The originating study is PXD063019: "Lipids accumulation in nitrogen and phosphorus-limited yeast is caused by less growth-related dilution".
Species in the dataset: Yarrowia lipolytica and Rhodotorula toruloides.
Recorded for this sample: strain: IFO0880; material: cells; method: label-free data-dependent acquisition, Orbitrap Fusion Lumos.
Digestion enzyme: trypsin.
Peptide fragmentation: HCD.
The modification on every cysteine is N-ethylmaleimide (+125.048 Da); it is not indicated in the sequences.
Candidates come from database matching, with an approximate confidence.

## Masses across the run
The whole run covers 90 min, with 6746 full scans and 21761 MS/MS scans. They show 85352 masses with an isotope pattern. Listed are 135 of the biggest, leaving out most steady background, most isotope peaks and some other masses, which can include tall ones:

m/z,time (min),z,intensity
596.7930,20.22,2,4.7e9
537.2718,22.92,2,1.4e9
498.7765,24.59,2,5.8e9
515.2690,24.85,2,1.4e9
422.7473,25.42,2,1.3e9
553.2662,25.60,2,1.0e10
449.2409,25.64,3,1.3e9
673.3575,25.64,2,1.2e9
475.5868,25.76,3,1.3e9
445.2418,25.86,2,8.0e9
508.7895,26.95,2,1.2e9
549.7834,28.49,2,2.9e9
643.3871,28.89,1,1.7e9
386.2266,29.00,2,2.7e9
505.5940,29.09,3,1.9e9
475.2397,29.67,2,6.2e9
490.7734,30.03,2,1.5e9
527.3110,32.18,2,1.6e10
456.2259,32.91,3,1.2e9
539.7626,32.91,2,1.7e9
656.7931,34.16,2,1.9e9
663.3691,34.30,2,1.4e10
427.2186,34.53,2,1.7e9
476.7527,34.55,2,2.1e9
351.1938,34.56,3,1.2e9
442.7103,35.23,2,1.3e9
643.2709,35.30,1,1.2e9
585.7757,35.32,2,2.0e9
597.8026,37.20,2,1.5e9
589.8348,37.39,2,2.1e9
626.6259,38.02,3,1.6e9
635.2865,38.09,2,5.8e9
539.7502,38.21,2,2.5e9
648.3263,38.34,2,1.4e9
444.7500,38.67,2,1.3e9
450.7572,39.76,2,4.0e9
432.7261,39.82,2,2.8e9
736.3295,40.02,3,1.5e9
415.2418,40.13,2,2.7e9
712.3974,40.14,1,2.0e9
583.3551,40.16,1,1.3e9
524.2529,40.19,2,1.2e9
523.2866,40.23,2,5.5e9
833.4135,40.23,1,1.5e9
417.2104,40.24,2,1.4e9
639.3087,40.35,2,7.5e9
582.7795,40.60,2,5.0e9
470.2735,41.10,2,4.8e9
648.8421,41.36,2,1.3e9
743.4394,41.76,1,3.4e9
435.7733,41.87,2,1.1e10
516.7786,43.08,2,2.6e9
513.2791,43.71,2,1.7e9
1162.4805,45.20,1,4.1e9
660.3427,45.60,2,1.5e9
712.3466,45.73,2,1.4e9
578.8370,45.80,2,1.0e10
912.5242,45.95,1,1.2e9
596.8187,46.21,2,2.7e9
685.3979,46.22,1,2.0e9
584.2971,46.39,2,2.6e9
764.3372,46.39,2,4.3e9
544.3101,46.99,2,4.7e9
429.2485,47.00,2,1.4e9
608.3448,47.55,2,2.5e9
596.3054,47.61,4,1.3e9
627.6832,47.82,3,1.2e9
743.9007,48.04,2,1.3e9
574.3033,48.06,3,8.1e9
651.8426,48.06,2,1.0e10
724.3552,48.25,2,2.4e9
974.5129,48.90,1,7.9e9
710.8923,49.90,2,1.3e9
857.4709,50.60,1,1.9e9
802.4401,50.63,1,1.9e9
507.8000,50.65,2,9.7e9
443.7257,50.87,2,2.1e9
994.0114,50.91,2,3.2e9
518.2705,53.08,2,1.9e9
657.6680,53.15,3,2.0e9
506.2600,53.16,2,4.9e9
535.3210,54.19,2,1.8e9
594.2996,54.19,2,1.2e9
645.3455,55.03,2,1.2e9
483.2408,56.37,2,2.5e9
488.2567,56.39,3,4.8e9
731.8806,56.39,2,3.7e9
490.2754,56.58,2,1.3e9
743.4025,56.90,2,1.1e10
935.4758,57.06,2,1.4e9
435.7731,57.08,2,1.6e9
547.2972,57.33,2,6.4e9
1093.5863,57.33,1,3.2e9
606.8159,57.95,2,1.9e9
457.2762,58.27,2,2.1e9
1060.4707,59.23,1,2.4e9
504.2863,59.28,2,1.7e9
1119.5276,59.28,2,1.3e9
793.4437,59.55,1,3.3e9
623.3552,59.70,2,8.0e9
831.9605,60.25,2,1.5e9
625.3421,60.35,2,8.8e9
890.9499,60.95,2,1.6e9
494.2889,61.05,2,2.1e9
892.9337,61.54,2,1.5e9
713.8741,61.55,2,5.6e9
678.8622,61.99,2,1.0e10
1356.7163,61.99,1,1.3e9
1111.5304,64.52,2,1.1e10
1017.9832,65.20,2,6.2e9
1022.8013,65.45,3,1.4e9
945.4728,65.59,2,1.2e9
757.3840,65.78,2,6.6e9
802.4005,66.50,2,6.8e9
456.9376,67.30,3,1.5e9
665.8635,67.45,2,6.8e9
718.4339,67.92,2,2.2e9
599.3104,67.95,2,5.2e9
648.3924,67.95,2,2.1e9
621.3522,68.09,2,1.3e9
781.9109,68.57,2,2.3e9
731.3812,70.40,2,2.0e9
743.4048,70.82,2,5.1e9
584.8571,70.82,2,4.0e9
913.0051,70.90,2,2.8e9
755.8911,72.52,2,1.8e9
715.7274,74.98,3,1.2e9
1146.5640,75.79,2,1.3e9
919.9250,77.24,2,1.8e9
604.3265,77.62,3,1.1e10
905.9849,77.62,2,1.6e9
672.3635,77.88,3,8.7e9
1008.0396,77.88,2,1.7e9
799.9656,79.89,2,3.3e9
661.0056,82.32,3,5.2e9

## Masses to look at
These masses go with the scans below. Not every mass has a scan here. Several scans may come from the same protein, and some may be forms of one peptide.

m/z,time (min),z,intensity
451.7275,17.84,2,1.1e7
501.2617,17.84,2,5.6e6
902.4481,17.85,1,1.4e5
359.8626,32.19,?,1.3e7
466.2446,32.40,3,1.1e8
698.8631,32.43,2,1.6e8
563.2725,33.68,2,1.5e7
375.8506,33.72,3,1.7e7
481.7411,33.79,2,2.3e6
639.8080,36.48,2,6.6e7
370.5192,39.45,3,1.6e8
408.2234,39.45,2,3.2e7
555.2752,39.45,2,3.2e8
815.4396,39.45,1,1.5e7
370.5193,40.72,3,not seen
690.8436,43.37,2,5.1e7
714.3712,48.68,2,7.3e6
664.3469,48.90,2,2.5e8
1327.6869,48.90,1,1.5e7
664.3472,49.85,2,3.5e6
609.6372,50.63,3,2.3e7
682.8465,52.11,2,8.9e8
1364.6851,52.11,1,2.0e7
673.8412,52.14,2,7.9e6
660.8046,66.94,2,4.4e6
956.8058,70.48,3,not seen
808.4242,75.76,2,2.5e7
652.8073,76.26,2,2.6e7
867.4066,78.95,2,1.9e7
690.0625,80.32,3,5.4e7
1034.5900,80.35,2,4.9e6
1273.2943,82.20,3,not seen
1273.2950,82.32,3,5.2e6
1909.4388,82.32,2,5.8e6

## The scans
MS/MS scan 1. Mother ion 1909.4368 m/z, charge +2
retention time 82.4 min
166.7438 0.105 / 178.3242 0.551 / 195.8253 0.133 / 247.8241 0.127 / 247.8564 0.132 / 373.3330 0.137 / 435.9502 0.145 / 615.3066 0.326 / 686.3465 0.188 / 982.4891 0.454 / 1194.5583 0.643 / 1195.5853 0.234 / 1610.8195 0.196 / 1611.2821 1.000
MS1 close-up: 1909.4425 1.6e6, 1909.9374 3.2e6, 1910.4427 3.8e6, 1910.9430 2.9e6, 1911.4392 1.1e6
Annotation: y6 (615.3066), y7 +A (686.3465), y10 +PAQ (982.4891), y12 +PD (1194.5583)
What it could be: {"INAADIPPTVTWGTSPEDTVSITGTVPDPAQAPNDAAK": "60%"}
Source protein: 3-isopropylmalate dehydratase (FGENESH: predicted gene_6.383, A0A0K3CGE4), if the peptide is right

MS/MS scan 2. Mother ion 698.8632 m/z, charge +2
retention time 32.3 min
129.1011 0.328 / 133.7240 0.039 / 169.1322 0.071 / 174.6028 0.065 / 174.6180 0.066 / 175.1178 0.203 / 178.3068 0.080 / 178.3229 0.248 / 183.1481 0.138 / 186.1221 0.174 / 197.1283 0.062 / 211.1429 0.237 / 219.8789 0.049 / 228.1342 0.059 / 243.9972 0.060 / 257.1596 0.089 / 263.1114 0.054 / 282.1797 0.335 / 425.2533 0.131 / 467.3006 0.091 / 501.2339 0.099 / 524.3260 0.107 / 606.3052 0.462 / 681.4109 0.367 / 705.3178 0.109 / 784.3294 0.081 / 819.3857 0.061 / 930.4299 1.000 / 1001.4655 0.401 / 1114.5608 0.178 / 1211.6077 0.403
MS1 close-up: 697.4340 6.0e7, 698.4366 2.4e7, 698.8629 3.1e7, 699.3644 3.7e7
Annotation: y6 (705.3178), y8 +PQ (930.4299), y9 +A (1001.4655), y9(2+) (501.2339), y10 +L (1114.5608), y11 +P (1211.6077), y11(2+) (606.3052), b2 +GK (186.1221), b5 +PLA (467.3006), y1-18 (129.1011), PL-28 internal (183.1481), PL internal (211.1429), PLA internal (282.1797)
What it could be: {"GKPLAPQGAEWDK": "90%"}
Source protein: 3-isopropylmalate dehydratase (FGENESH: predicted gene_6.383, A0A0K3CGE4)

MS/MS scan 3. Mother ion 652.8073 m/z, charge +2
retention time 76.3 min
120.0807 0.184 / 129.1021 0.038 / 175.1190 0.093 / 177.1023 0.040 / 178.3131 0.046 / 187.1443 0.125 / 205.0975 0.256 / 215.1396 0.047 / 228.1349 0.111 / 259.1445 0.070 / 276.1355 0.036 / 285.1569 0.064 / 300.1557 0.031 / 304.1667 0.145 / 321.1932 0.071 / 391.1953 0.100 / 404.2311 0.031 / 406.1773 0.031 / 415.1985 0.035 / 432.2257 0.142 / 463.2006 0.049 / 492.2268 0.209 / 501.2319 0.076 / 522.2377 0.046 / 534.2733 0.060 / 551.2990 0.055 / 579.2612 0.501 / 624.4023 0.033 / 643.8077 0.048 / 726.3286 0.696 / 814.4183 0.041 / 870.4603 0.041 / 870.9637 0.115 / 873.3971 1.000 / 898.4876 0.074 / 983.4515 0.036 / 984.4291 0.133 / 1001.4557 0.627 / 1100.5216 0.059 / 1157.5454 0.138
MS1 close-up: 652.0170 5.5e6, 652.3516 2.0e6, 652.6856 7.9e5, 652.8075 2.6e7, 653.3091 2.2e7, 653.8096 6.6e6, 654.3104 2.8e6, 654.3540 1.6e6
Annotation: y1 +R (175.1190), y3 +TD (391.1953), y4 +M (522.2377), y5 +G (579.2612), y6 +F (726.3286), y7 +F (873.3971), y8 +Q (1001.4557), y8(2+) (501.2319), y9 +V (1100.5216), y10 +G (1157.5454), b2 +FG (205.0975), b3 +V (304.1667), b4 +Q (432.2257), y8-18 (983.4515), y8-17 (984.4291), y8-18(2+) (492.2268), b4-17 (415.1985), a2 (177.1023), a4 (404.2311), precursor-18(2+) (643.8077), VQ internal (228.1349), QF internal (276.1355), GVQ internal (285.1569), F immonium (120.0807)
What it could be: {"FGVQFFGMTDR": "99%"}
Source protein: 3-isopropylmalate dehydratase (FGENESH: predicted gene_6.383, A0A0K3CGE4)

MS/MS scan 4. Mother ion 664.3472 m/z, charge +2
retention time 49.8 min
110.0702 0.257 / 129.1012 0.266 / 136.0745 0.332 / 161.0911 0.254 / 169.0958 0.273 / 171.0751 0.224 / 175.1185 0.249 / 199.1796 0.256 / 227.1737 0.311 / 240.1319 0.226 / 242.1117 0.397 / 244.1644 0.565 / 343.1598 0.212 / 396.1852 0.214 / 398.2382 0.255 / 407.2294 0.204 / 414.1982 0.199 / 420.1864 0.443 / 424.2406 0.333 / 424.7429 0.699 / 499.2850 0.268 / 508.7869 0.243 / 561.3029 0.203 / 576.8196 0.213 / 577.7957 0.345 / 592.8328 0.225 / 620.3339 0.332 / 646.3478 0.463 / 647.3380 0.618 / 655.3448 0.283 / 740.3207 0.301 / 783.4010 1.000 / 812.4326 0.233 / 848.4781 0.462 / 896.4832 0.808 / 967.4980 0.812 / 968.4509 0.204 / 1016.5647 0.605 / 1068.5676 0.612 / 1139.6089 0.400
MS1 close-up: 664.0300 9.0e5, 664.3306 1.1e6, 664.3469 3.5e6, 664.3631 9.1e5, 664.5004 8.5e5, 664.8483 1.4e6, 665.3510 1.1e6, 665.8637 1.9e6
Annotation: y2 +PK (244.1644), y3 +Y (407.2294), y6 +AAA (620.3339), y7 +Y (783.4010), y8 +L (896.4832), y10 +TA (1068.5676), y11 +A (1139.6089), y1-18 (129.1012), y11-18(2+) (561.3029), b2-18 (171.0751), b3-18 (242.1117), b4-18 (343.1598), b5-18 (414.1982), a2 (161.0911), precursor-18(2+) (655.3448), Y immonium (136.0745)
What it could be: {"TSATALYAAAYPK": "99%"}
Source protein: BY PROTMAP: gi|647394773|emb|CDR36007.1| RHTO0S01e12134g1_1 [Rhodosporidium toruloides] (FGENESH: predicted gene_2.362, A0A0K3C9M3)

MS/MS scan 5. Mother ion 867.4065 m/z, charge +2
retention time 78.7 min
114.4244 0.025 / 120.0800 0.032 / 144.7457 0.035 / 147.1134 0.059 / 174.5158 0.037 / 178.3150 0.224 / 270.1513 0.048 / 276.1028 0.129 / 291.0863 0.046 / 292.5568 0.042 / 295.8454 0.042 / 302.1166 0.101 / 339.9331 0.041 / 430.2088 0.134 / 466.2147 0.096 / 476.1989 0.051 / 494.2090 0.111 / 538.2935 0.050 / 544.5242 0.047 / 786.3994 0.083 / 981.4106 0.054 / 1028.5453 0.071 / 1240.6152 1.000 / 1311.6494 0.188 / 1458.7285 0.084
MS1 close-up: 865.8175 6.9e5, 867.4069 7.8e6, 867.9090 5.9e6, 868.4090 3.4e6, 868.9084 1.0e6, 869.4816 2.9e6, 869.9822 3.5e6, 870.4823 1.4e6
Annotation: y1 +K (147.1134), y4 +DYL (538.2935), y6 +TF (786.3994), y8 +EI (1028.5453), y10 +PD (1240.6152), y11 +A (1311.6494), y12 +F (1458.7285), b3 +AGM(+15.99) (276.1028), b5 +FA (494.2090), b5-64 (430.2088), b5-18 (476.1989), a5 (466.2147), F immonium (120.0800)
What it could be: {"AGM(+15.99)FAPDEITFDYLK": "99%"}
Source protein: 3-isopropylmalate dehydratase (FGENESH: predicted gene_6.383, A0A0K3CGE4)

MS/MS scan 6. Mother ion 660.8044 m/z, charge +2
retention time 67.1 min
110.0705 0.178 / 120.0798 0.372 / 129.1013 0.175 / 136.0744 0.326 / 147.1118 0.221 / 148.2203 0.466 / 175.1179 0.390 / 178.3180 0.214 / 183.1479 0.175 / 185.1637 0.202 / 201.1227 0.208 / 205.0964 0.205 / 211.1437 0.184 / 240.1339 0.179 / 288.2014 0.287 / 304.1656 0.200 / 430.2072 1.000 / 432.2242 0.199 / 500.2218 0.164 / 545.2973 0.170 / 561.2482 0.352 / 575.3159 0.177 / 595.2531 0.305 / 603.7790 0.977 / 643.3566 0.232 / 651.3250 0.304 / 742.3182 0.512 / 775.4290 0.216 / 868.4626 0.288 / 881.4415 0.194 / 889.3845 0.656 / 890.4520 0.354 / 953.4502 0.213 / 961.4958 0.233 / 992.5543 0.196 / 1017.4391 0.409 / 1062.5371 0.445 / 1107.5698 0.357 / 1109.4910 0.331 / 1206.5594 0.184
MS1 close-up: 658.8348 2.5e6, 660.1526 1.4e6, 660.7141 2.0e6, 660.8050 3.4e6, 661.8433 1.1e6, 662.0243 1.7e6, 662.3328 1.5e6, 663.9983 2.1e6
Against scan 3, this peptide measures about 15.99 Da heavier. The peaks in common include scan 3's b2, b3, b4 and y1. Shifted by that mass: scan 3's y5 to 595.2531, y6 to 742.3182, y7 to 889.3845, y8 to 1017.4391.
Annotation: y1 +R (175.1179), y5 (595.2531), y6 +F (742.3182), y7 +F (889.3845), y8 +Q (1017.4391), b2 +FG (205.0964), b3 +V (304.1656), b4 +Q (432.2242), y8-64 (953.4502), y8-18(2+) (500.2218), F immonium (120.0798)
What it could be: {"FGVQFFGM(+15.99)TDR": "99%"}
Source protein: 3-isopropylmalate dehydratase (FGENESH: predicted gene_6.383, A0A0K3CGE4)

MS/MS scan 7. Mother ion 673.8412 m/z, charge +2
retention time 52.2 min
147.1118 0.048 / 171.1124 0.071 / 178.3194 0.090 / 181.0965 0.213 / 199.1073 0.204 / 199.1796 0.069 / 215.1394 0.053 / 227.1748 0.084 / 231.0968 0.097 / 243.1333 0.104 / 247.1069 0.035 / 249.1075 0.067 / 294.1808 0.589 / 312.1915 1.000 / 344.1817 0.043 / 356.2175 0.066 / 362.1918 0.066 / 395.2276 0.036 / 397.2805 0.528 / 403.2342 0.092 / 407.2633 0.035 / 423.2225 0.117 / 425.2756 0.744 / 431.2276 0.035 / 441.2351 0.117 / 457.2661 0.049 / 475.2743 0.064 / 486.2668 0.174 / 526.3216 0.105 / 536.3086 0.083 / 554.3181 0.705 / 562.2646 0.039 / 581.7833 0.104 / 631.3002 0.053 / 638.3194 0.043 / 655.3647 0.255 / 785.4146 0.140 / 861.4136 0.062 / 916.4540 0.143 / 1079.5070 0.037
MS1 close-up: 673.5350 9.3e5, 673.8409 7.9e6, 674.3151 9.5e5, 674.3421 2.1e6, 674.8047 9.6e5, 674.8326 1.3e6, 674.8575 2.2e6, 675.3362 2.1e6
Annotation: y1 +K (147.1118), y4 +PNQ (486.2668), y7 +GLE (785.4146), y8 +M (916.4540), y9 +Y (1079.5070), y10(2+) +T(-18.01) (581.7833), y11(2+) +L (638.3194), b4 (431.2276), b5 +M (562.2646), b8 +GLE (861.4136), a4 (403.2342)
What it could be: {"ALT(-18.01)YMGLEPNQK": "40%"}
Source protein: 3-isopropylmalate dehydratase (FGENESH: predicted gene_6.383, A0A0K3CGE4), if the peptide is right

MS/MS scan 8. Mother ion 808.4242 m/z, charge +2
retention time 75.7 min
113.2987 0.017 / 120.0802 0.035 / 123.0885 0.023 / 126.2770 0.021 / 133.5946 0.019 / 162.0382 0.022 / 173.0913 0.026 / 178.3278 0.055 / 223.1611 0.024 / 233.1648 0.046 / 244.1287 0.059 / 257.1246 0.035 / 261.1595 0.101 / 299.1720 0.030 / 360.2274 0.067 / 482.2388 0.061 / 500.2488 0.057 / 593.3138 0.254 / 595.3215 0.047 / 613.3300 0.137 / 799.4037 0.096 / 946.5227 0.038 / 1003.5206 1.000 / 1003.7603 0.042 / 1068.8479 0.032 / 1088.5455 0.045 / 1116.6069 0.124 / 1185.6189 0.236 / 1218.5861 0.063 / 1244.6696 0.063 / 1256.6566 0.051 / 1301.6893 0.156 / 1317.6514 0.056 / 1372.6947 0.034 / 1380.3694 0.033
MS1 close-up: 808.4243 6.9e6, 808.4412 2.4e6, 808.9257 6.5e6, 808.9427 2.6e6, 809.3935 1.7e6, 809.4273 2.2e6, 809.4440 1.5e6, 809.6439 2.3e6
Annotation: y9 (1003.5206), y10 +I (1116.6069), y11 +Q (1244.6696), y12 +G (1301.6893), y13 +A (1372.6947), b2 +TA (173.0913), b3 +A (244.1287), b6 +AGQ (500.2488), b7 +I (613.3300), b6-18 (482.2388), b7-18 (595.3215), AGQ internal (257.1246), GQI internal (299.1720), F immonium (120.0802)
What it could be: {"TAAAGQIPGFAELVDR": "90%"}
Source protein: BY PROTMAP: gi|647394773|emb|CDR36007.1| RHTO0S01e12134g1_1 [Rhodosporidium toruloides] (FGENESH: predicted gene_2.362, A0A0K3C9M3)

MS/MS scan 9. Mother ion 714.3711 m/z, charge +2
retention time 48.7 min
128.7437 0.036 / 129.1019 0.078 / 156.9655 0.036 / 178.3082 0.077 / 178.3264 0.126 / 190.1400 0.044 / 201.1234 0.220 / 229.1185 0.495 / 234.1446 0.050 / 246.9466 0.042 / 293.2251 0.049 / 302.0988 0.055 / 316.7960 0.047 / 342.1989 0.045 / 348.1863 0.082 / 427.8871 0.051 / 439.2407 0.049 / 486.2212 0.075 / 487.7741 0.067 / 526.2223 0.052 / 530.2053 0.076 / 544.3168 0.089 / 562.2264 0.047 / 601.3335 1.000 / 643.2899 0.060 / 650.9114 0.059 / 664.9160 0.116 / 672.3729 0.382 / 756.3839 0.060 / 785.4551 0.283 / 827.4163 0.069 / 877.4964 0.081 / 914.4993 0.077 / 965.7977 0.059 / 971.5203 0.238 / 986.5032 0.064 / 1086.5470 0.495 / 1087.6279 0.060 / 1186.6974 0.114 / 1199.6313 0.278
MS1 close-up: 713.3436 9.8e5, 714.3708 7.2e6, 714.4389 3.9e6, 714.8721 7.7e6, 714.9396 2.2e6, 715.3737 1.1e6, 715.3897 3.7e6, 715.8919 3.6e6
Annotation: y2 +SK (234.1446), y3 +N (348.1863), y6 +PGV (601.3335), y7 +A (672.3729), y8 +L (785.4551), y9 +E (914.4993), y10 +G (971.5203), y11 +D (1086.5470), y12 +I (1199.6313), b2 +VQ(+0.98) (229.1185), b3 +I (342.1989), b6 +DGE (643.2899), b7 +L (756.3839), b8 +A (827.4163), y1-18 (129.1019), a2 (201.1234), DGE internal (302.0988)
What it could be: {"VQ(+0.98)IDGELAPGVNSK": "98%"}
Source protein: 3-isopropylmalate dehydratase (FGENESH: predicted gene_6.383, A0A0K3CGE4)

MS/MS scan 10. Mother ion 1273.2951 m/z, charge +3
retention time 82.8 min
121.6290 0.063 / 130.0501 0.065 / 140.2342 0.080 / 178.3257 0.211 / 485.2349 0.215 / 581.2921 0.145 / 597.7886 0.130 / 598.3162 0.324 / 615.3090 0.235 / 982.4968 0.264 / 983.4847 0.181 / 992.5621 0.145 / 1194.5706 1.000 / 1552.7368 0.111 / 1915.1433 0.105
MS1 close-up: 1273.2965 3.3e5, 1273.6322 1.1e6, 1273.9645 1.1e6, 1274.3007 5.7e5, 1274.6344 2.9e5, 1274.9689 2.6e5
Annotation: y6 (615.3090), y10 (982.4968), y12 +PD (1194.5706), y12(2+) (597.7886), y16 (1552.7368), b5 (485.2349), b6 +I (598.3162), b6-17 (581.2921)
What it could be: {"INAADIPPTVTWGTSPEDTVSITGTVPDPAQAPNDAAK": "60%"}
Source protein: 3-isopropylmalate dehydratase (FGENESH: predicted gene_6.383, A0A0K3CGE4), if the peptide is right

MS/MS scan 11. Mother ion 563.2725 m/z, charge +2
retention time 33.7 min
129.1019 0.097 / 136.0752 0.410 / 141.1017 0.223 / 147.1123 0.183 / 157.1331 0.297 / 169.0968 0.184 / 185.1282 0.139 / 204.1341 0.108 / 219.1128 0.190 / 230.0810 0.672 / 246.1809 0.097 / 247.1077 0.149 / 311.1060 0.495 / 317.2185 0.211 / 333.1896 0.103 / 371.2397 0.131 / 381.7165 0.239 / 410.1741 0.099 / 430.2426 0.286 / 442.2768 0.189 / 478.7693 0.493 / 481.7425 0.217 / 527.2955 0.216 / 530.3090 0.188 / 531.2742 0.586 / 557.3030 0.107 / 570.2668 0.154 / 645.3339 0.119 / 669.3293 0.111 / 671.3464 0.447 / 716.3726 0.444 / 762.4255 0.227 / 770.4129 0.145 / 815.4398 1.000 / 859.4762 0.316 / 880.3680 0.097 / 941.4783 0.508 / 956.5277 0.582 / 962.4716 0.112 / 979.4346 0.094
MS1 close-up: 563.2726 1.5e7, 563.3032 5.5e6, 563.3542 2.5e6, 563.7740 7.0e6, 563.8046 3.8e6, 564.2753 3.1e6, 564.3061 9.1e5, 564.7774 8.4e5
Annotation: y1 +K (147.1123), y2 +V (246.1809), y4 +HF (530.3090), y5 +D (645.3339), y6 +A (716.3726), y7 +V (815.4398), y8 +M(+15.99) (962.4716), y8(2+) (481.7425), b2 +YM(+15.99) (311.1060), b3 +V (410.1741), b7 (880.3680), b8 +V (979.4346), y1-18 (129.1019), b2-64 (247.1077), precursor-64(2+) (531.2742), Y immonium (136.0752)
What it could be: {"YM(+15.99)VADHFVK": "99%"}
Source protein: BY PROTMAP: gi|647394773|emb|CDR36007.1| RHTO0S01e12134g1_1 [Rhodosporidium toruloides] (FGENESH: predicted gene_2.362, A0A0K3C9M3)

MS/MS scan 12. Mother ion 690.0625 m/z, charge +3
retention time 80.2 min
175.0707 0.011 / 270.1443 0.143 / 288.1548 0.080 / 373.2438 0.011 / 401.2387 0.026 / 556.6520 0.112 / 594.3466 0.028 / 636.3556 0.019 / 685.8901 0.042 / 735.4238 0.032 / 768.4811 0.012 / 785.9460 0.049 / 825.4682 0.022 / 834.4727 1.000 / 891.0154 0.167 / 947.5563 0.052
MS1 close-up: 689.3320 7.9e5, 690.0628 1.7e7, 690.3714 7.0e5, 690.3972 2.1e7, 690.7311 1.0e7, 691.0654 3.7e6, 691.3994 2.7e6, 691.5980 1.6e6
Annotation: y6 (768.4811), y11(2+) (636.3556), y12(2+) +V (685.8901), y13(2+) +V (735.4238), y14(2+) +T (785.9460), y15(2+) +P (834.4727), y16(2+) +L (891.0154), y16(3+) (594.3466), y17(2+) +I (947.5563), b2 +SS (175.0707), b3 +I (288.1548), b4 +L (401.2387), b3-18 (270.1443), a4 (373.2438)
What it could be: {"SSILPTVVSLSTDRIPNIR": "90%"}
Source protein: BY PROTMAP: gi|647394773|emb|CDR36007.1| RHTO0S01e12134g1_1 [Rhodosporidium toruloides] (FGENESH: predicted gene_2.362, A0A0K3C9M3)

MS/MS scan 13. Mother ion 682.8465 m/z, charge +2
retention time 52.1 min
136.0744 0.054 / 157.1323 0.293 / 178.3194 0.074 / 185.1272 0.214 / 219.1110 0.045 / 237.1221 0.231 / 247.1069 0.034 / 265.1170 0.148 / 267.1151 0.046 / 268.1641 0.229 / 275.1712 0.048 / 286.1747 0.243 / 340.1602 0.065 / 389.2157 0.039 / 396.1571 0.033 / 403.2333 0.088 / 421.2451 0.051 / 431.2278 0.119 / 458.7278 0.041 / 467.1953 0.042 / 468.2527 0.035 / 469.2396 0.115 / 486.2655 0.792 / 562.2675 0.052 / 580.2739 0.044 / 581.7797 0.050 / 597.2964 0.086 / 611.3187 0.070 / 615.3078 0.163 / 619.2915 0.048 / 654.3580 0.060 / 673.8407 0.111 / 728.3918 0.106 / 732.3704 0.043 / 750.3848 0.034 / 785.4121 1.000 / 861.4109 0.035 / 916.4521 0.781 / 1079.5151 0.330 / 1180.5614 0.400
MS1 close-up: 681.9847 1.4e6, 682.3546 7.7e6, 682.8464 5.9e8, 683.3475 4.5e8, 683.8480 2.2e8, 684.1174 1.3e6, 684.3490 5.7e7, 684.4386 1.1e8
Annotation: y2 +QK (275.1712), y3 +N (389.2157), y4 +P (486.2655), y5 +E (615.3078), y6 +L (728.3918), y7 +G (785.4121), y8 +M (916.4521), y8(2+) (458.7278), y9 +Y (1079.5151), y10 +T (1180.5614), b2 +AL (185.1272), b3 +T (286.1747), b5 +YM (580.2739), b7 +GL (750.3848), y4-18 (468.2527), y4-17 (469.2396), y5-18 (597.2964), y10-18(2+) (581.7797), b3-18 (268.1641), b4-18 (431.2278), b5-18 (562.2675), b6-18 (619.2915), b7-18 (732.3704), b8-18 (861.4109), a2 (157.1323), precursor-18(2+) (673.8407), TY-28 internal (237.1221), TY-18 internal (247.1069), TY internal (265.1170), PNQ internal (340.1602), TYM internal (396.1571), Y immonium (136.0744)
What it could be: {"ALTYMGLEPNQK": "99%"}
Source protein: 3-isopropylmalate dehydratase (FGENESH: predicted gene_6.383, A0A0K3CGE4)

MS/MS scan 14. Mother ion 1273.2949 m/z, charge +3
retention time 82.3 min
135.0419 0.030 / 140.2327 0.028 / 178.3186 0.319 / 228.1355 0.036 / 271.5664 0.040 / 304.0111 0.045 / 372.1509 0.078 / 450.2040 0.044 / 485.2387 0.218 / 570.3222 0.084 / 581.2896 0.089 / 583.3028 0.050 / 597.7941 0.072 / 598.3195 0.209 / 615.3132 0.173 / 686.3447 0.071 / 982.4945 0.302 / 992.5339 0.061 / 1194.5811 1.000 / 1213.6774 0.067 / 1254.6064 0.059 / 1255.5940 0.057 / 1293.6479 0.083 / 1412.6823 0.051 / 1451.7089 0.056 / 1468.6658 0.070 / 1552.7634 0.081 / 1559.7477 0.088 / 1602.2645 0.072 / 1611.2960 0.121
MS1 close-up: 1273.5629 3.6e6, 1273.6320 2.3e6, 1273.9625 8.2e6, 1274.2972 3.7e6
Annotation: y6 (615.3132), y7 +A (686.3447), y10 +PAQ (982.4945), y12 +PD (1194.5811), y12(2+) (597.7941), y13 +V (1293.6479), y15 +GT (1451.7089), y16 +T (1552.7634), b2 +IN (228.1355), b5 +AAD (485.2387), b6 +I (598.3195), b10 (992.5339), y32-17(2+) (1602.2645), b6-17 (581.2896), a6 (570.3222), NAAD internal (372.1509)
What it could be: {"INAADIPPTVTWGTSPEDTVSITGTVPDPAQAPNDAAK": "90%"}
Source protein: 3-isopropylmalate dehydratase (FGENESH: predicted gene_6.383, A0A0K3CGE4)

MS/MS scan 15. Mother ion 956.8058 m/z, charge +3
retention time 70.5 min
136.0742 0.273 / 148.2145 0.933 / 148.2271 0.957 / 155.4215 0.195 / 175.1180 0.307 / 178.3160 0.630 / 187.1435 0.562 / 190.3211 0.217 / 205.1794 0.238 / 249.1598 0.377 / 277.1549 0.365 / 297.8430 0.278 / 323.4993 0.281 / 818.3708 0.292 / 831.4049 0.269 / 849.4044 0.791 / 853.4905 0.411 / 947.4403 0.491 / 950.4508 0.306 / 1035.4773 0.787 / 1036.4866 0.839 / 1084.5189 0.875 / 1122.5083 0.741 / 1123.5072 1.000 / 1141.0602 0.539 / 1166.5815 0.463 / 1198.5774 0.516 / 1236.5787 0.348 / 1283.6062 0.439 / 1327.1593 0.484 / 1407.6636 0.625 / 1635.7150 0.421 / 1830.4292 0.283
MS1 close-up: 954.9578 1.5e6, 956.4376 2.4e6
Annotation: -
What it could be: unidentified

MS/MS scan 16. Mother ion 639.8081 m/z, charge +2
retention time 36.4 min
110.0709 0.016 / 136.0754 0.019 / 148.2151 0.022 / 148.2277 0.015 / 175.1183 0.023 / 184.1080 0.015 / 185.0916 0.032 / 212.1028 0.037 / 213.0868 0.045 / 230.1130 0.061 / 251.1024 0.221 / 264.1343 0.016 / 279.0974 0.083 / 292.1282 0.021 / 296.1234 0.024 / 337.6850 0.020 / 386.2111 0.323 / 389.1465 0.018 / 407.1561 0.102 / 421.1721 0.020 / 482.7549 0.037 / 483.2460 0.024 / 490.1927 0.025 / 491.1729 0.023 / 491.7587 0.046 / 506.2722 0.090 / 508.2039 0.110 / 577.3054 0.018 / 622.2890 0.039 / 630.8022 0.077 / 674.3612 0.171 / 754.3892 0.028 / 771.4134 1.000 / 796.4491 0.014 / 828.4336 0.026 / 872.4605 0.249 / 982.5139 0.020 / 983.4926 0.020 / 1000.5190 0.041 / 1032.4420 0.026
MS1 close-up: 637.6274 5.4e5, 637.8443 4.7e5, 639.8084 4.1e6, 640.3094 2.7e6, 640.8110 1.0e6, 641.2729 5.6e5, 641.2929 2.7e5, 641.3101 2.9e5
Annotation: y1 +R (175.1183), y4 +PAY (506.2722), y5 +A (577.3054), y6 +P (674.3612), y6(2+) (337.6850), y7 +P (771.4134), y7(2+) (386.2111), y8 +T (872.4605), y9 +Q (1000.5190), b2 +DY (279.0974), b3 +Q (407.1561), b4 +T (508.2039), y7-17 (754.3892), y9-18 (982.5139), y9-17 (983.4926), y9-18(2+) (491.7587), b3-18 (389.1465), b4-18 (490.1927), b4-17 (491.1729), a2 (251.1024), precursor-18(2+) (630.8022), QT-18 internal (212.1028), QT internal (230.1130), YQ-28 internal (264.1343), YQ internal (292.1282), Y immonium (136.0754)
What it could be: {"DYQTPPAPAYR": "99%"}
Source protein: Putative tRNA (cytidine(32)/guanosine(34)-2'-O)-methyltransferase (AAT19DRAFT_10315, A0A2T0A0B9)

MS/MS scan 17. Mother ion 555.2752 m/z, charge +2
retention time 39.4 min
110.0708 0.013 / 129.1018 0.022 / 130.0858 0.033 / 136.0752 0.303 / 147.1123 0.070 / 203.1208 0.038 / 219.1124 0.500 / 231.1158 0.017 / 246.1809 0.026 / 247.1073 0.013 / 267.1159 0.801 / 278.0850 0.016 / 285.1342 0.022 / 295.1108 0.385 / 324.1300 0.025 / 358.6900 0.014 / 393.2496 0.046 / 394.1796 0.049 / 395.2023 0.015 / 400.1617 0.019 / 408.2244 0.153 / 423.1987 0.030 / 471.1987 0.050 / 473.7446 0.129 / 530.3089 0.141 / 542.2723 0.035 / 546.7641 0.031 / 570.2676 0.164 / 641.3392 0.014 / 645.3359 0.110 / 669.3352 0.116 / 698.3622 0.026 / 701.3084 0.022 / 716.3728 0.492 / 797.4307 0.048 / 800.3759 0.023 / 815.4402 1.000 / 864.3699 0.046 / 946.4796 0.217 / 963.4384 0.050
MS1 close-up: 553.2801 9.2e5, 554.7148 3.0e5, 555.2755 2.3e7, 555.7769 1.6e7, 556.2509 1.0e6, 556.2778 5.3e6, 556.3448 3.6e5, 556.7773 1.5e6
Relative to scan 11, the neutral mass is about 15.99 Da lighter. The peaks in common include that scan's y1, y2, y4, y5, y6 and y7. Shifted by that mass: scan 11's b2 to 295.1108, b3 to 394.1796, b7 to 864.3699, b8 to 963.4384, y8 to 946.4796.
Annotation: y1 +K (147.1123), y2 +V (246.1809), y3 +F (393.2496), y4 +H (530.3089), y5 +D (645.3359), y6 +A (716.3728), y6(2+) (358.6900), y7 +V (815.4402), y7(2+) (408.2244), y8 +M (946.4796), y8(2+) (473.7446), b2 +YM (295.1108), b3 +V (394.1796), b7 (864.3699), b8 +V (963.4384), y1-18 (129.1018), y1-17 (130.0858), y6-18 (698.3622), y7-18 (797.4307), a2 (267.1159), precursor-17(2+) (546.7641), MV-28 internal (203.1208), MV internal (231.1158), HF internal (285.1342), ADH internal (324.1300), DHF internal (400.1617), VADH internal (423.1987), ADHF internal (471.1987), H immonium (110.0708), Y immonium (136.0752)
What it could be: {"YMVADHFVK": "99%"}
Source protein: BY PROTMAP: gi|647394773|emb|CDR36007.1| RHTO0S01e12134g1_1 [Rhodosporidium toruloides] (FGENESH: predicted gene_2.362, A0A0K3C9M3)

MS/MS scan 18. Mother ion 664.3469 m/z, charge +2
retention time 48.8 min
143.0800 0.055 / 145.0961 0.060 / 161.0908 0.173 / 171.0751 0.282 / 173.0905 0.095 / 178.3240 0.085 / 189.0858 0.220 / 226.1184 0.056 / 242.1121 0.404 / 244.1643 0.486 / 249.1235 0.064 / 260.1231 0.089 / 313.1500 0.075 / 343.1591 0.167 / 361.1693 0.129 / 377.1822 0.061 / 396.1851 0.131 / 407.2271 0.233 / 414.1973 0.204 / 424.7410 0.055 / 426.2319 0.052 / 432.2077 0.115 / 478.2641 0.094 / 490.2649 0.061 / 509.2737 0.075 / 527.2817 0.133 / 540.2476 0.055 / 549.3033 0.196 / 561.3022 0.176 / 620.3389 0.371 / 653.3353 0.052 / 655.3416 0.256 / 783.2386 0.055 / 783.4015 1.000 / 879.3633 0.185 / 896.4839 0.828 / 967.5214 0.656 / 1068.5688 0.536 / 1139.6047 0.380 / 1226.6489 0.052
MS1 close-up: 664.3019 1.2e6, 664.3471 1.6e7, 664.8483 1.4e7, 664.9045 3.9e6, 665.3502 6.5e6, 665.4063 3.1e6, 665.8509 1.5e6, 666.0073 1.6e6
Same precursor as scan 4. The peaks in common include scan 4's y2, y3, y6, y7, y8, y10 and y11.
Annotation: y2 +PK (244.1643), y3 +Y (407.2271), y4 +A (478.2641), y5 +A (549.3033), y6 +A (620.3389), y7 +Y (783.4015), y8 +L (896.4839), y9 +A (967.5214), y10 +T (1068.5688), y11 +A (1139.6047), b2 +TS (189.0858), b3 +A (260.1231), b4 +T (361.1693), b5 +A (432.2077), y11-18(2+) (561.3022), b2-18 (171.0751), b3-18 (242.1121), b4-18 (343.1591), b5-18 (414.1973), b6-18 (527.2817), a2 (161.0908), precursor-18(2+) (655.3416), AA internal (143.0800), AT-28 internal (145.0961), AT internal (173.0905), YAAA internal (377.1822)
What it could be: {"TSATALYAAAYPK": "99%"}
Source protein: BY PROTMAP: gi|647394773|emb|CDR36007.1| RHTO0S01e12134g1_1 [Rhodosporidium toruloides] (FGENESH: predicted gene_2.362, A0A0K3C9M3)

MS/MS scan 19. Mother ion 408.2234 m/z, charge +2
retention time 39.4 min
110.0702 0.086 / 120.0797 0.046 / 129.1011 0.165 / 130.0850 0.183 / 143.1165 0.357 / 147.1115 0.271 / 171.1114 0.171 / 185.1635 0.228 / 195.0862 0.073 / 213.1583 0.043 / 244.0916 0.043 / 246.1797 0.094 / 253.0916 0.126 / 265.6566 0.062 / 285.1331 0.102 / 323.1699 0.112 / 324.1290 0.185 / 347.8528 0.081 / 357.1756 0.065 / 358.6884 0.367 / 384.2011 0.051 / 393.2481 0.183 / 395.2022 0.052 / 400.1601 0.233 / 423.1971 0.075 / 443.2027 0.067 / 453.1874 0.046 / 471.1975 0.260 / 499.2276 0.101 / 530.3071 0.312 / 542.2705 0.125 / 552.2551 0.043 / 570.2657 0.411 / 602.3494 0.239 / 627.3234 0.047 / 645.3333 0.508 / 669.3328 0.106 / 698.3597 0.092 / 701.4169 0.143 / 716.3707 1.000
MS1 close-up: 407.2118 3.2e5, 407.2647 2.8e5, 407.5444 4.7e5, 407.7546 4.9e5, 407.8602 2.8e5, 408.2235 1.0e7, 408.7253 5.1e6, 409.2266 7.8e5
Compared with scan 17, the neutral mass is about 294.10 Da lighter. The two peak together, so the shorter may have broken off the longer in the ion source. Shared peaks include scan 17's y1, y2, y3, y4, y5, y6 and y6(2+). Moved by the same mass: that scan's b7 to 570.2657 (b5 here), b8 to 669.3328 (b6 here).
Annotation: y1 +K (147.1115), y2 +V (246.1797), y3 +F (393.2481), y4 +H (530.3071), y4(2+) (265.6566), y5 +D (645.3333), y5(2+) (323.1699), y6 +A (716.3707), y6(2+) (358.6884), b2 +VA (171.1114), b4 +DH (423.1971), b5 +F (570.2657), b6 +V (669.3328), y1-18 (129.1011), y1-17 (130.0850), y5-18 (627.3234), y6-18 (698.3597), b5-18 (552.2551), a2 (143.1165), a4 (395.2022), a5 (542.2705), DH internal (253.0916), HF internal (285.1331), ADH internal (324.1290), HFV internal (384.2011), DHF internal (400.1601), ADHF internal (471.1975), DHFV internal (499.2276), H immonium (110.0702), F immonium (120.0797)
What it could be: {"VADHFVK": "99%"}
Source protein: BY PROTMAP: gi|647394773|emb|CDR36007.1| RHTO0S01e12134g1_1 [Rhodosporidium toruloides] (FGENESH: predicted gene_2.362, A0A0K3C9M3)

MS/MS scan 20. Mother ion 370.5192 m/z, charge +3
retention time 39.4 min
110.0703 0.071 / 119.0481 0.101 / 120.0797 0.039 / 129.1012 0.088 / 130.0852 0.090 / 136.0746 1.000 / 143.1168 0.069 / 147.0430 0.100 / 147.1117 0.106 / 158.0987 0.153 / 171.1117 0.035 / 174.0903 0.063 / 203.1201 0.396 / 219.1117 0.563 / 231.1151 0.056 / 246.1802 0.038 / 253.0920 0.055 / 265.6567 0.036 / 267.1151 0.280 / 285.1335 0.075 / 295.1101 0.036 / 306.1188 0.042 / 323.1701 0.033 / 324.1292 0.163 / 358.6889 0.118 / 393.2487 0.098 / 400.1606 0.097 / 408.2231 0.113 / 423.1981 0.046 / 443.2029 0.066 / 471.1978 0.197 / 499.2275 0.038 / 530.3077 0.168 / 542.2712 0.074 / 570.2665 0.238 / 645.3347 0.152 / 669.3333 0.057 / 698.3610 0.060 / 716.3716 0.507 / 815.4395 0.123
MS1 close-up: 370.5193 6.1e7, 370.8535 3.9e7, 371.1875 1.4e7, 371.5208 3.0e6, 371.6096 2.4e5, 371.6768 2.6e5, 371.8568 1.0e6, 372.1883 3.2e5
The same neutral mass as scan 17, at another charge and at about the same time. The peaks in common include scan 17's y2, y3, y4, y5, y6, y6(2+), y7 and y7(2+).
Annotation: y1 +K (147.1117), y2 +V (246.1802), y3 +F (393.2487), y4 +H (530.3077), y4(2+) (265.6567), y5 +D (645.3347), y5(2+) (323.1701), y6 +A (716.3716), y6(2+) (358.6889), y7 +V (815.4395), y7(2+) (408.2231), b2 +YM (295.1101), y1-18 (129.1012), y1-17 (130.0852), y6-18 (698.3610), a2 (267.1151), VA-28 internal (143.1168), VA internal (171.1117), MV-28 internal (203.1201), MV internal (231.1151), DH internal (253.0920), HF internal (285.1335), ADH internal (324.1292), DHF internal (400.1606), VADH internal (423.1981), ADHF internal (471.1978), DHFV internal (499.2275), H immonium (110.0703), F immonium (120.0797), Y immonium (136.0746)
What it could be: {"YMVADHFVK": "99%"}
Source protein: BY PROTMAP: gi|647394773|emb|CDR36007.1| RHTO0S01e12134g1_1 [Rhodosporidium toruloides] (FGENESH: predicted gene_2.362, A0A0K3C9M3)

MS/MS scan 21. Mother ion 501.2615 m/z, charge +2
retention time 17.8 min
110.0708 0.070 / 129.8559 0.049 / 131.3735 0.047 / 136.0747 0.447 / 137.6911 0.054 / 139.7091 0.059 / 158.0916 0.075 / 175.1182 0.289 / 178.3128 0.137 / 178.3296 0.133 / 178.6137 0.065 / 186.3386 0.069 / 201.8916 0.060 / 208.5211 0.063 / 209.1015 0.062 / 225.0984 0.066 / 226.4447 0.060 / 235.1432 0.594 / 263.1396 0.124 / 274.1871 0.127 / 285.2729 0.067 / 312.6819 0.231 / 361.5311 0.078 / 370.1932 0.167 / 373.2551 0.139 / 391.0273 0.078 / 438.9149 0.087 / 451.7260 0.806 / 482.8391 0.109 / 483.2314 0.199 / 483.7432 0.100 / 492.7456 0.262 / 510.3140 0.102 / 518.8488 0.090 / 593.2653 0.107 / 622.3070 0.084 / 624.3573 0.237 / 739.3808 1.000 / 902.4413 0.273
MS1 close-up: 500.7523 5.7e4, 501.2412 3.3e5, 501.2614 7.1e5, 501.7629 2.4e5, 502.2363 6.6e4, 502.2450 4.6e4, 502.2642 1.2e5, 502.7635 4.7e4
Annotation: y1 +R (175.1182), y2 +V (274.1871), y3 +V (373.2551), y4 +H (510.3140), y5 +N (624.3573), y5(2+) (312.6819), y6 +D (739.3808), y6(2+) (370.1932), y7 +Y (902.4413), y7(2+) (451.7260), b2 +VY (263.1396), y1-17 (158.0916), a2 (235.1432), precursor-17(2+) (492.7456), H immonium (110.0708), Y immonium (136.0747)
What it could be: {"VYDNHVVR": "99%"}
Source protein: 3-isopropylmalate dehydratase (FGENESH: predicted gene_6.383, A0A0K3CGE4)

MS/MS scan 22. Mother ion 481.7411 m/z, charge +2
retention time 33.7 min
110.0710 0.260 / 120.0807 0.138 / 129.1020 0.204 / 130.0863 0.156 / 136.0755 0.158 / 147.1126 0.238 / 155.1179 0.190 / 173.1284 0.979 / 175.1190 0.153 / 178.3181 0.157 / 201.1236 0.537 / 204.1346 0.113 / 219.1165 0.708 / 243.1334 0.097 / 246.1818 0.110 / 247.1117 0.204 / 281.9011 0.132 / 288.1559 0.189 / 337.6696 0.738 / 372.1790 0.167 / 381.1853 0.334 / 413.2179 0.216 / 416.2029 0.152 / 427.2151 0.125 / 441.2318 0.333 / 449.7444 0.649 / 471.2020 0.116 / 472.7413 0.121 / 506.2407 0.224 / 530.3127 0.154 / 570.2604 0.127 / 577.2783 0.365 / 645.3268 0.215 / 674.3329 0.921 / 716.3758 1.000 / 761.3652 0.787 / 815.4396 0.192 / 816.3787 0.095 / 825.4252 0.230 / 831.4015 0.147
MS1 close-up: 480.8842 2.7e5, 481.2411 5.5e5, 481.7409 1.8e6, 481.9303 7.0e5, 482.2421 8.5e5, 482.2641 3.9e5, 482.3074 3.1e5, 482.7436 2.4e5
Against scan 11, the neutral mass is about 163.06 Da lighter. Recurring here: scan 11's y1, y2, y4, y5, y6 and y7. Shifted by that mass: that scan's b3 to 247.1117 (b2 here), b8 to 816.3787 (b7 here).
Annotation: y1 +K (147.1126), y2 +V (246.1818), y4 +HF (530.3127), y5 +D (645.3268), y6 +A (716.3758), y7 +V (815.4396), b2 +M(+15.99)V (247.1117), b7 (816.3787), y1-18 (129.1020), y1-17 (130.0863), b5-64 (506.2407), a2 (219.1165), precursor-64(2+) (449.7444), precursor-18(2+) (472.7413), ADHF internal (471.2020), H immonium (110.0710), F immonium (120.0807)
What it could be: {"M(+15.99)VADHFVK": "99%"}
Source protein: BY PROTMAP: gi|647394773|emb|CDR36007.1| RHTO0S01e12134g1_1 [Rhodosporidium toruloides] (FGENESH: predicted gene_2.362, A0A0K3C9M3)

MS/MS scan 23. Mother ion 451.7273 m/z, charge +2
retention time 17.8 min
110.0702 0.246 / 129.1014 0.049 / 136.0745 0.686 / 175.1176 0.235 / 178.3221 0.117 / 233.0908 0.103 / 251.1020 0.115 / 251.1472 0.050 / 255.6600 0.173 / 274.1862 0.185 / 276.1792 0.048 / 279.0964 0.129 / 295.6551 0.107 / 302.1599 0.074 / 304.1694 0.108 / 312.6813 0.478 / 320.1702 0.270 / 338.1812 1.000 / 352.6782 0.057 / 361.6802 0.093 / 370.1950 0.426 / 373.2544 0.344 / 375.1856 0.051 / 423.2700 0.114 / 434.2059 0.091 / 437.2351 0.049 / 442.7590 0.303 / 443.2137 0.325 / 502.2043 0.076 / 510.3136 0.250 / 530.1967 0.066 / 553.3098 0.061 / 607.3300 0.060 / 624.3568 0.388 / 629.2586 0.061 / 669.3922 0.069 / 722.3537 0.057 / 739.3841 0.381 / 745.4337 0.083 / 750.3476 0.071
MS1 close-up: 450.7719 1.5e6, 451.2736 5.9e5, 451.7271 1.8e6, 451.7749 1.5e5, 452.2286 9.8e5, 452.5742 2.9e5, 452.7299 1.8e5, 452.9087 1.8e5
Compared with scan 21, the neutral mass is about 99.07 Da lighter. The two peak together, so the shorter may have broken off the longer in the ion source. The peaks in common include that scan's y1, y2, y3, y4, y5, y5(2+), y6 and y6(2+).
Annotation: y1 +R (175.1176), y2 +V (274.1862), y3 +V (373.2544), y4 +H (510.3136), y4(2+) (255.6600), y5 +N (624.3568), y5(2+) (312.6813), y6 +D (739.3841), y6(2+) (370.1950), b2 +YD (279.0964), b4 +NH (530.1967), y5-17 (607.3300), y5-17(2+) (304.1694), y6-17 (722.3537), y6-17(2+) (361.6802), a2 (251.1020), a4 (502.2043), precursor-17(2+) (443.2137), H immonium (110.0702), Y immonium (136.0745)
What it could be: {"YDNHVVR": "99%"}
Source protein: 3-isopropylmalate dehydratase (FGENESH: predicted gene_6.383, A0A0K3CGE4)

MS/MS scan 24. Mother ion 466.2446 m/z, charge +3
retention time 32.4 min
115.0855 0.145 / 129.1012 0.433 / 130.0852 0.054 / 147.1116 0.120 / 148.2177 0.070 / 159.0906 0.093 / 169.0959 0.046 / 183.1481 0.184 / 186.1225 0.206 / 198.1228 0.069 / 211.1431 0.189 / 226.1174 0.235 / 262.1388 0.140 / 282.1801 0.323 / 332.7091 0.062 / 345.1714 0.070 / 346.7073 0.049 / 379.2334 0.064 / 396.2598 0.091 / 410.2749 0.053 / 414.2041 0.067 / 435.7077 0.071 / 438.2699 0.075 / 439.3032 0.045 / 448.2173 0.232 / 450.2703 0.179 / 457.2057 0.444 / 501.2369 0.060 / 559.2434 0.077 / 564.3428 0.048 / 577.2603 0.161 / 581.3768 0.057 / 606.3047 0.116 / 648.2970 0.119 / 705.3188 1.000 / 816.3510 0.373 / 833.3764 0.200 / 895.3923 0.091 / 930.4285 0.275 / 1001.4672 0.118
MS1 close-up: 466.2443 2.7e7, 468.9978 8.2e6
Same neutral mass as scan 2, in a different charge state and at about the same time. The peaks in common include scan 2's b2, y6, y8, y9, y9(2+) and y11(2+).
Annotation: y1 +K (147.1116), y2 +D (262.1388), y3 +W (448.2173), y4 +E (577.2603), y5 +A (648.2970), y6 +G (705.3188), y7 +Q (833.3764), y8 +P (930.4285), y9 +A (1001.4672), y9(2+) (501.2369), y11(2+) +PL (606.3047), b2 +GK (186.1225), b4 +PL (396.2598), b7(2+) +APQ (346.7073), y1-18 (129.1012), y1-17 (130.0852), y7-17 (816.3510), y8-17(2+) (457.2057), b2-17 (169.0959), b4-17 (379.2334), b5-17 (450.2703), PL-28 internal (183.1481), PQ-28 internal (198.1228), PL internal (211.1431), PQ internal (226.1174), PLA internal (282.1801), KPLA internal (410.2749), W immonium (159.0906)
What it could be: {"GKPLAPQGAEWDK": "99%"}
Source protein: 3-isopropylmalate dehydratase (FGENESH: predicted gene_6.383, A0A0K3CGE4)

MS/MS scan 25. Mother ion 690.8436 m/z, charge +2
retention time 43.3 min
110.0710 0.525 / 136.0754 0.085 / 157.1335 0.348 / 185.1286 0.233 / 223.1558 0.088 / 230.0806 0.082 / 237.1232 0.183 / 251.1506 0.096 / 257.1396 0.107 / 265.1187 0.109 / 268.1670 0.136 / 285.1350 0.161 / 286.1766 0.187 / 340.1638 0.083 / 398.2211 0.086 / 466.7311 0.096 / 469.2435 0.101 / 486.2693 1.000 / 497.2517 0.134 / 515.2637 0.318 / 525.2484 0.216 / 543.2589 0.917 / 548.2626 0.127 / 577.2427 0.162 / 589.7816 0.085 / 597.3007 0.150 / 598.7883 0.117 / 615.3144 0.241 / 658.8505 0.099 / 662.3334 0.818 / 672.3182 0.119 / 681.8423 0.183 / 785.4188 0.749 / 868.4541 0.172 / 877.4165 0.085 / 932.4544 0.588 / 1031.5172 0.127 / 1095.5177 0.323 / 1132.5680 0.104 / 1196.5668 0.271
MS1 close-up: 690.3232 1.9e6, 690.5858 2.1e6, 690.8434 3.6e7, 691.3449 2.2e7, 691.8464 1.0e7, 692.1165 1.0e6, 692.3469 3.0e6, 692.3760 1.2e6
Against scan 13, the neutral mass is about 15.99 Da heavier. Recurring here: that scan's b2, b3, y4, y5 and y7. Shifted by that mass, divided by the ion's charge: that scan's y8 to 932.4544, y8(2+) to 466.7311, y9 to 1095.5177, y10 to 1196.5668.
Annotation: y4 (486.2693), y5 +E (615.3144), y7 +GL (785.4188), y8 +M(+15.99) (932.4544), y8(2+) (466.7311), y9 +Y (1095.5177), y9(2+) (548.2626), y10 +T (1196.5668), y10(2+) (598.7883), b2 +AL (185.1286), b3 +T (286.1766), y4-17 (469.2435), y5-18 (597.3007), y8-64 (868.4541), y9-64 (1031.5172), y10-64 (1132.5680), y10-18(2+) (589.7816), b3-18 (268.1670), b8-18 (877.4165), a2 (157.1335), precursor-64(2+) (658.8505), precursor-18(2+) (681.8423), TY-28 internal (237.1232), TY internal (265.1187), PNQ internal (340.1638), Y immonium (136.0754)
What it could be: {"ALTYM(+15.99)GLEPNQK": "99%"}
Source protein: 3-isopropylmalate dehydratase (FGENESH: predicted gene_6.383, A0A0K3CGE4)

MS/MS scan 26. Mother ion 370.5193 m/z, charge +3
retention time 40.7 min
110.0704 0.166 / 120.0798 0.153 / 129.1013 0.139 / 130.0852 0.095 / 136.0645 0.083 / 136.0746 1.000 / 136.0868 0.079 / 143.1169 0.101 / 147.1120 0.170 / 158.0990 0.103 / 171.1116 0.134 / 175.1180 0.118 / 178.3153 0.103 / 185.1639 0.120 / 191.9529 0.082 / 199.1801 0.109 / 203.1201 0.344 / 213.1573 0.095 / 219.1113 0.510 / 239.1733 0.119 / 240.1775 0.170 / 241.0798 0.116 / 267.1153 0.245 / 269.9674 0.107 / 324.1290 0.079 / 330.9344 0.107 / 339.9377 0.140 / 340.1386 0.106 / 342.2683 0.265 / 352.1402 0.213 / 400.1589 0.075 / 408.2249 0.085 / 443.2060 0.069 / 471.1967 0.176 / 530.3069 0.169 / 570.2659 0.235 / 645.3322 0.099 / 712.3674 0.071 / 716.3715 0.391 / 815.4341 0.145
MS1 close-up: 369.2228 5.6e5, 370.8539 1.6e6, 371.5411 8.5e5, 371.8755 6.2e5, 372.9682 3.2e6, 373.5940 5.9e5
The same neutral mass as scan 17, in a different charge state. Recurring here: scan 17's y1, y4, y5, y6, y7 and y7(2+).
Annotation: y1 +K (147.1120), y4 +HFV (530.3069), y5 +D (645.3322), y6 +A (716.3715), y7 +V (815.4341), y7(2+) (408.2249), y1-18 (129.1013), y1-17 (130.0852), a2 (267.1153), ADH internal (324.1290), DHF internal (400.1589), ADHF internal (471.1967), H immonium (110.0704), F immonium (120.0798), Y immonium (136.0746)
What it could be: {"YMVADHFVK": "99%"}
Source protein: BY PROTMAP: gi|647394773|emb|CDR36007.1| RHTO0S01e12134g1_1 [Rhodosporidium toruloides] (FGENESH: predicted gene_2.362, A0A0K3C9M3)

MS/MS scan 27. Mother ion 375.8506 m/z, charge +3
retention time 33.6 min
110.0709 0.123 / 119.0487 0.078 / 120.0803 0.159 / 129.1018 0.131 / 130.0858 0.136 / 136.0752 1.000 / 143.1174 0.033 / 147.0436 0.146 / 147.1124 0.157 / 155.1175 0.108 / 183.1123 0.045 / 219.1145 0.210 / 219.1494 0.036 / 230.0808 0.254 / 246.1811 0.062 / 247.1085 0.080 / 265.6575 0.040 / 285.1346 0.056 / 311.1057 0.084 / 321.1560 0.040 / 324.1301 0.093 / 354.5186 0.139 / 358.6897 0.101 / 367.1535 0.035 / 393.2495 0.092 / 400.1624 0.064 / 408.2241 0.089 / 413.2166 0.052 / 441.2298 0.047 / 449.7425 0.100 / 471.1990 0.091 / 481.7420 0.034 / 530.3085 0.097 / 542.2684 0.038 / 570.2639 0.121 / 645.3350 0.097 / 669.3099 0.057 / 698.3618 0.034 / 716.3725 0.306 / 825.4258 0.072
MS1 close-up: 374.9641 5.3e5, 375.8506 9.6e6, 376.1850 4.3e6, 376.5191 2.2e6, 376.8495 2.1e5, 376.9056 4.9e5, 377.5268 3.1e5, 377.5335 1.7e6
The same neutral mass as scan 11, in a different charge state and at about the same time. Shared peaks include scan 11's b2, y1, y2, y4, y5, y6 and y8(2+).
Annotation: y1 +K (147.1124), y2 +V (246.1811), y3 +F (393.2495), y4 +H (530.3085), y4(2+) (265.6575), y5 +D (645.3350), y6 +A (716.3725), y6(2+) (358.6897), y7(2+) +V (408.2241), y8(2+) +M(+15.99) (481.7420), b2 +YM(+15.99) (311.1057), b6(2+) (367.1535), y1-18 (129.1018), y1-17 (130.0858), y6-18 (698.3618), y8-64(2+) (449.7425), b2-64 (247.1085), precursor-64(3+) (354.5186), HF internal (285.1346), ADH internal (324.1301), DHF internal (400.1624), ADHF internal (471.1990), H immonium (110.0709), F immonium (120.0803), Y immonium (136.0752)
What it could be: {"YM(+15.99)VADHFVK": "99%"}
Source protein: BY PROTMAP: gi|647394773|emb|CDR36007.1| RHTO0S01e12134g1_1 [Rhodosporidium toruloides] (FGENESH: predicted gene_2.362, A0A0K3C9M3)

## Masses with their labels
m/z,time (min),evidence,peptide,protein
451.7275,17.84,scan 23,YDNHVVR,3-isopropylmalate dehydratase (A0A0K3CGE4)
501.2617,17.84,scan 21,VYDNHVVR,3-isopropylmalate dehydratase (A0A0K3CGE4)
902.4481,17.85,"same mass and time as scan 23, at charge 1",YDNHVVR,3-isopropylmalate dehydratase (A0A0K3CGE4)
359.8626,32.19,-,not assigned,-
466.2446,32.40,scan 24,GKPLAPQGAEWDK,3-isopropylmalate dehydratase (A0A0K3CGE4)
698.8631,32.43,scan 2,GKPLAPQGAEWDK,3-isopropylmalate dehydratase (A0A0K3CGE4)
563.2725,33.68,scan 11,YM(+15.99)VADHFVK,BY PROTMAP: gi|647394773|emb|CDR36007.1| RHTO0S01e12134g1_1 [Rhodosporidium toruloides] (A0A0K3C9M3)
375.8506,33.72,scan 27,YM(+15.99)VADHFVK,BY PROTMAP: gi|647394773|emb|CDR36007.1| RHTO0S01e12134g1_1 [Rhodosporidium toruloides] (A0A0K3C9M3)
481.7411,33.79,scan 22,M(+15.99)VADHFVK,BY PROTMAP: gi|647394773|emb|CDR36007.1| RHTO0S01e12134g1_1 [Rhodosporidium toruloides] (A0A0K3C9M3)
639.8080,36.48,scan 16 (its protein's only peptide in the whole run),DYQTPPAPAYR,Putative tRNA (cytidine(32)/guanosine(34)-2'-O)-methyltransferase (A0A2T0A0B9) (rests on one peptide)
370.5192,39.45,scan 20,YMVADHFVK,BY PROTMAP: gi|647394773|emb|CDR36007.1| RHTO0S01e12134g1_1 [Rhodosporidium toruloides] (A0A0K3C9M3)
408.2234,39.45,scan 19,VADHFVK,BY PROTMAP: gi|647394773|emb|CDR36007.1| RHTO0S01e12134g1_1 [Rhodosporidium toruloides] (A0A0K3C9M3)
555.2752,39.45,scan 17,YMVADHFVK,BY PROTMAP: gi|647394773|emb|CDR36007.1| RHTO0S01e12134g1_1 [Rhodosporidium toruloides] (A0A0K3C9M3)
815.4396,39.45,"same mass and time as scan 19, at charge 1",VADHFVK,BY PROTMAP: gi|647394773|emb|CDR36007.1| RHTO0S01e12134g1_1 [Rhodosporidium toruloides] (A0A0K3C9M3)
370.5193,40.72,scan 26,YMVADHFVK,BY PROTMAP: gi|647394773|emb|CDR36007.1| RHTO0S01e12134g1_1 [Rhodosporidium toruloides] (A0A0K3C9M3)
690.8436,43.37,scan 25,ALTYM(+15.99)GLEPNQK,3-isopropylmalate dehydratase (A0A0K3CGE4)
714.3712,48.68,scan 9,VQ(+0.98)IDGELAPGVNSK,3-isopropylmalate dehydratase (A0A0K3CGE4)
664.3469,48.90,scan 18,TSATALYAAAYPK,BY PROTMAP: gi|647394773|emb|CDR36007.1| RHTO0S01e12134g1_1 [Rhodosporidium toruloides] (A0A0K3C9M3)
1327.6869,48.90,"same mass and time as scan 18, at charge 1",TSATALYAAAYPK,BY PROTMAP: gi|647394773|emb|CDR36007.1| RHTO0S01e12134g1_1 [Rhodosporidium toruloides] (A0A0K3C9M3)
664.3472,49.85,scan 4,TSATALYAAAYPK,BY PROTMAP: gi|647394773|emb|CDR36007.1| RHTO0S01e12134g1_1 [Rhodosporidium toruloides] (A0A0K3C9M3)
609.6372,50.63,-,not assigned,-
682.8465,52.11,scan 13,ALTYMGLEPNQK,3-isopropylmalate dehydratase (A0A0K3CGE4)
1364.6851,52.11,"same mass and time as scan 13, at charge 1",ALTYMGLEPNQK,3-isopropylmalate dehydratase (A0A0K3CGE4)
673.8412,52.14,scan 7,ALT(-18.01)YMGLEPNQK (only a guess),"3-isopropylmalate dehydratase (A0A0K3CGE4), if the peptide is right"
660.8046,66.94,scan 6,FGVQFFGM(+15.99)TDR,3-isopropylmalate dehydratase (A0A0K3CGE4)
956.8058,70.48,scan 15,not assigned,-
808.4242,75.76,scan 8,TAAAGQIPGFAELVDR,BY PROTMAP: gi|647394773|emb|CDR36007.1| RHTO0S01e12134g1_1 [Rhodosporidium toruloides] (A0A0K3C9M3)
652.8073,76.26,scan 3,FGVQFFGMTDR,3-isopropylmalate dehydratase (A0A0K3CGE4)
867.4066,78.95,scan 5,AGM(+15.99)FAPDEITFDYLK,3-isopropylmalate dehydratase (A0A0K3CGE4)
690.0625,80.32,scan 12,SSILPTVVSLSTDRIPNIR,BY PROTMAP: gi|647394773|emb|CDR36007.1| RHTO0S01e12134g1_1 [Rhodosporidium toruloides] (A0A0K3C9M3)
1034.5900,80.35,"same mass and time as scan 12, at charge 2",SSILPTVVSLSTDRIPNIR,BY PROTMAP: gi|647394773|emb|CDR36007.1| RHTO0S01e12134g1_1 [Rhodosporidium toruloides] (A0A0K3C9M3)
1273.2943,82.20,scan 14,INAADIPPTVTWGTSPEDTVSITGTVPDPAQAPNDAAK,3-isopropylmalate dehydratase (A0A0K3CGE4)
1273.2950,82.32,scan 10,INAADIPPTVTWGTSPEDTVSITGTVPDPAQAPNDAAK (uncertain),"3-isopropylmalate dehydratase (A0A0K3CGE4), if the peptide is right"
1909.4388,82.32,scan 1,INAADIPPTVTWGTSPEDTVSITGTVPDPAQAPNDAAK (uncertain),"3-isopropylmalate dehydratase (A0A0K3CGE4), if the peptide is right"

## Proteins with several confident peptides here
- Scans 2, 3, 5, 6, 9, 13, 14, 21, 23, 24 and 25: 8 peptides of 3-isopropylmalate dehydratase (FGENESH: predicted gene_6.383, A0A0K3CGE4). These scans cover residues 11-18, 101-111, 176-189, 238-265, 287-324 and 330-341 of its 751 residues. Scans 1, 7 and 10 may belong here too.
- Scans 4, 8, 11, 12, 17, 18, 19, 20, 22, 26 and 27: 6 peptides of BY PROTMAP: gi|647394773|emb|CDR36007.1| RHTO0S01e12134g1_1 [Rhodosporidium toruloides] (FGENESH: predicted gene_2.362, A0A0K3C9M3). These scans cover residues 145-157, 261-269, 300-315 and 515-533 of its 607 residues.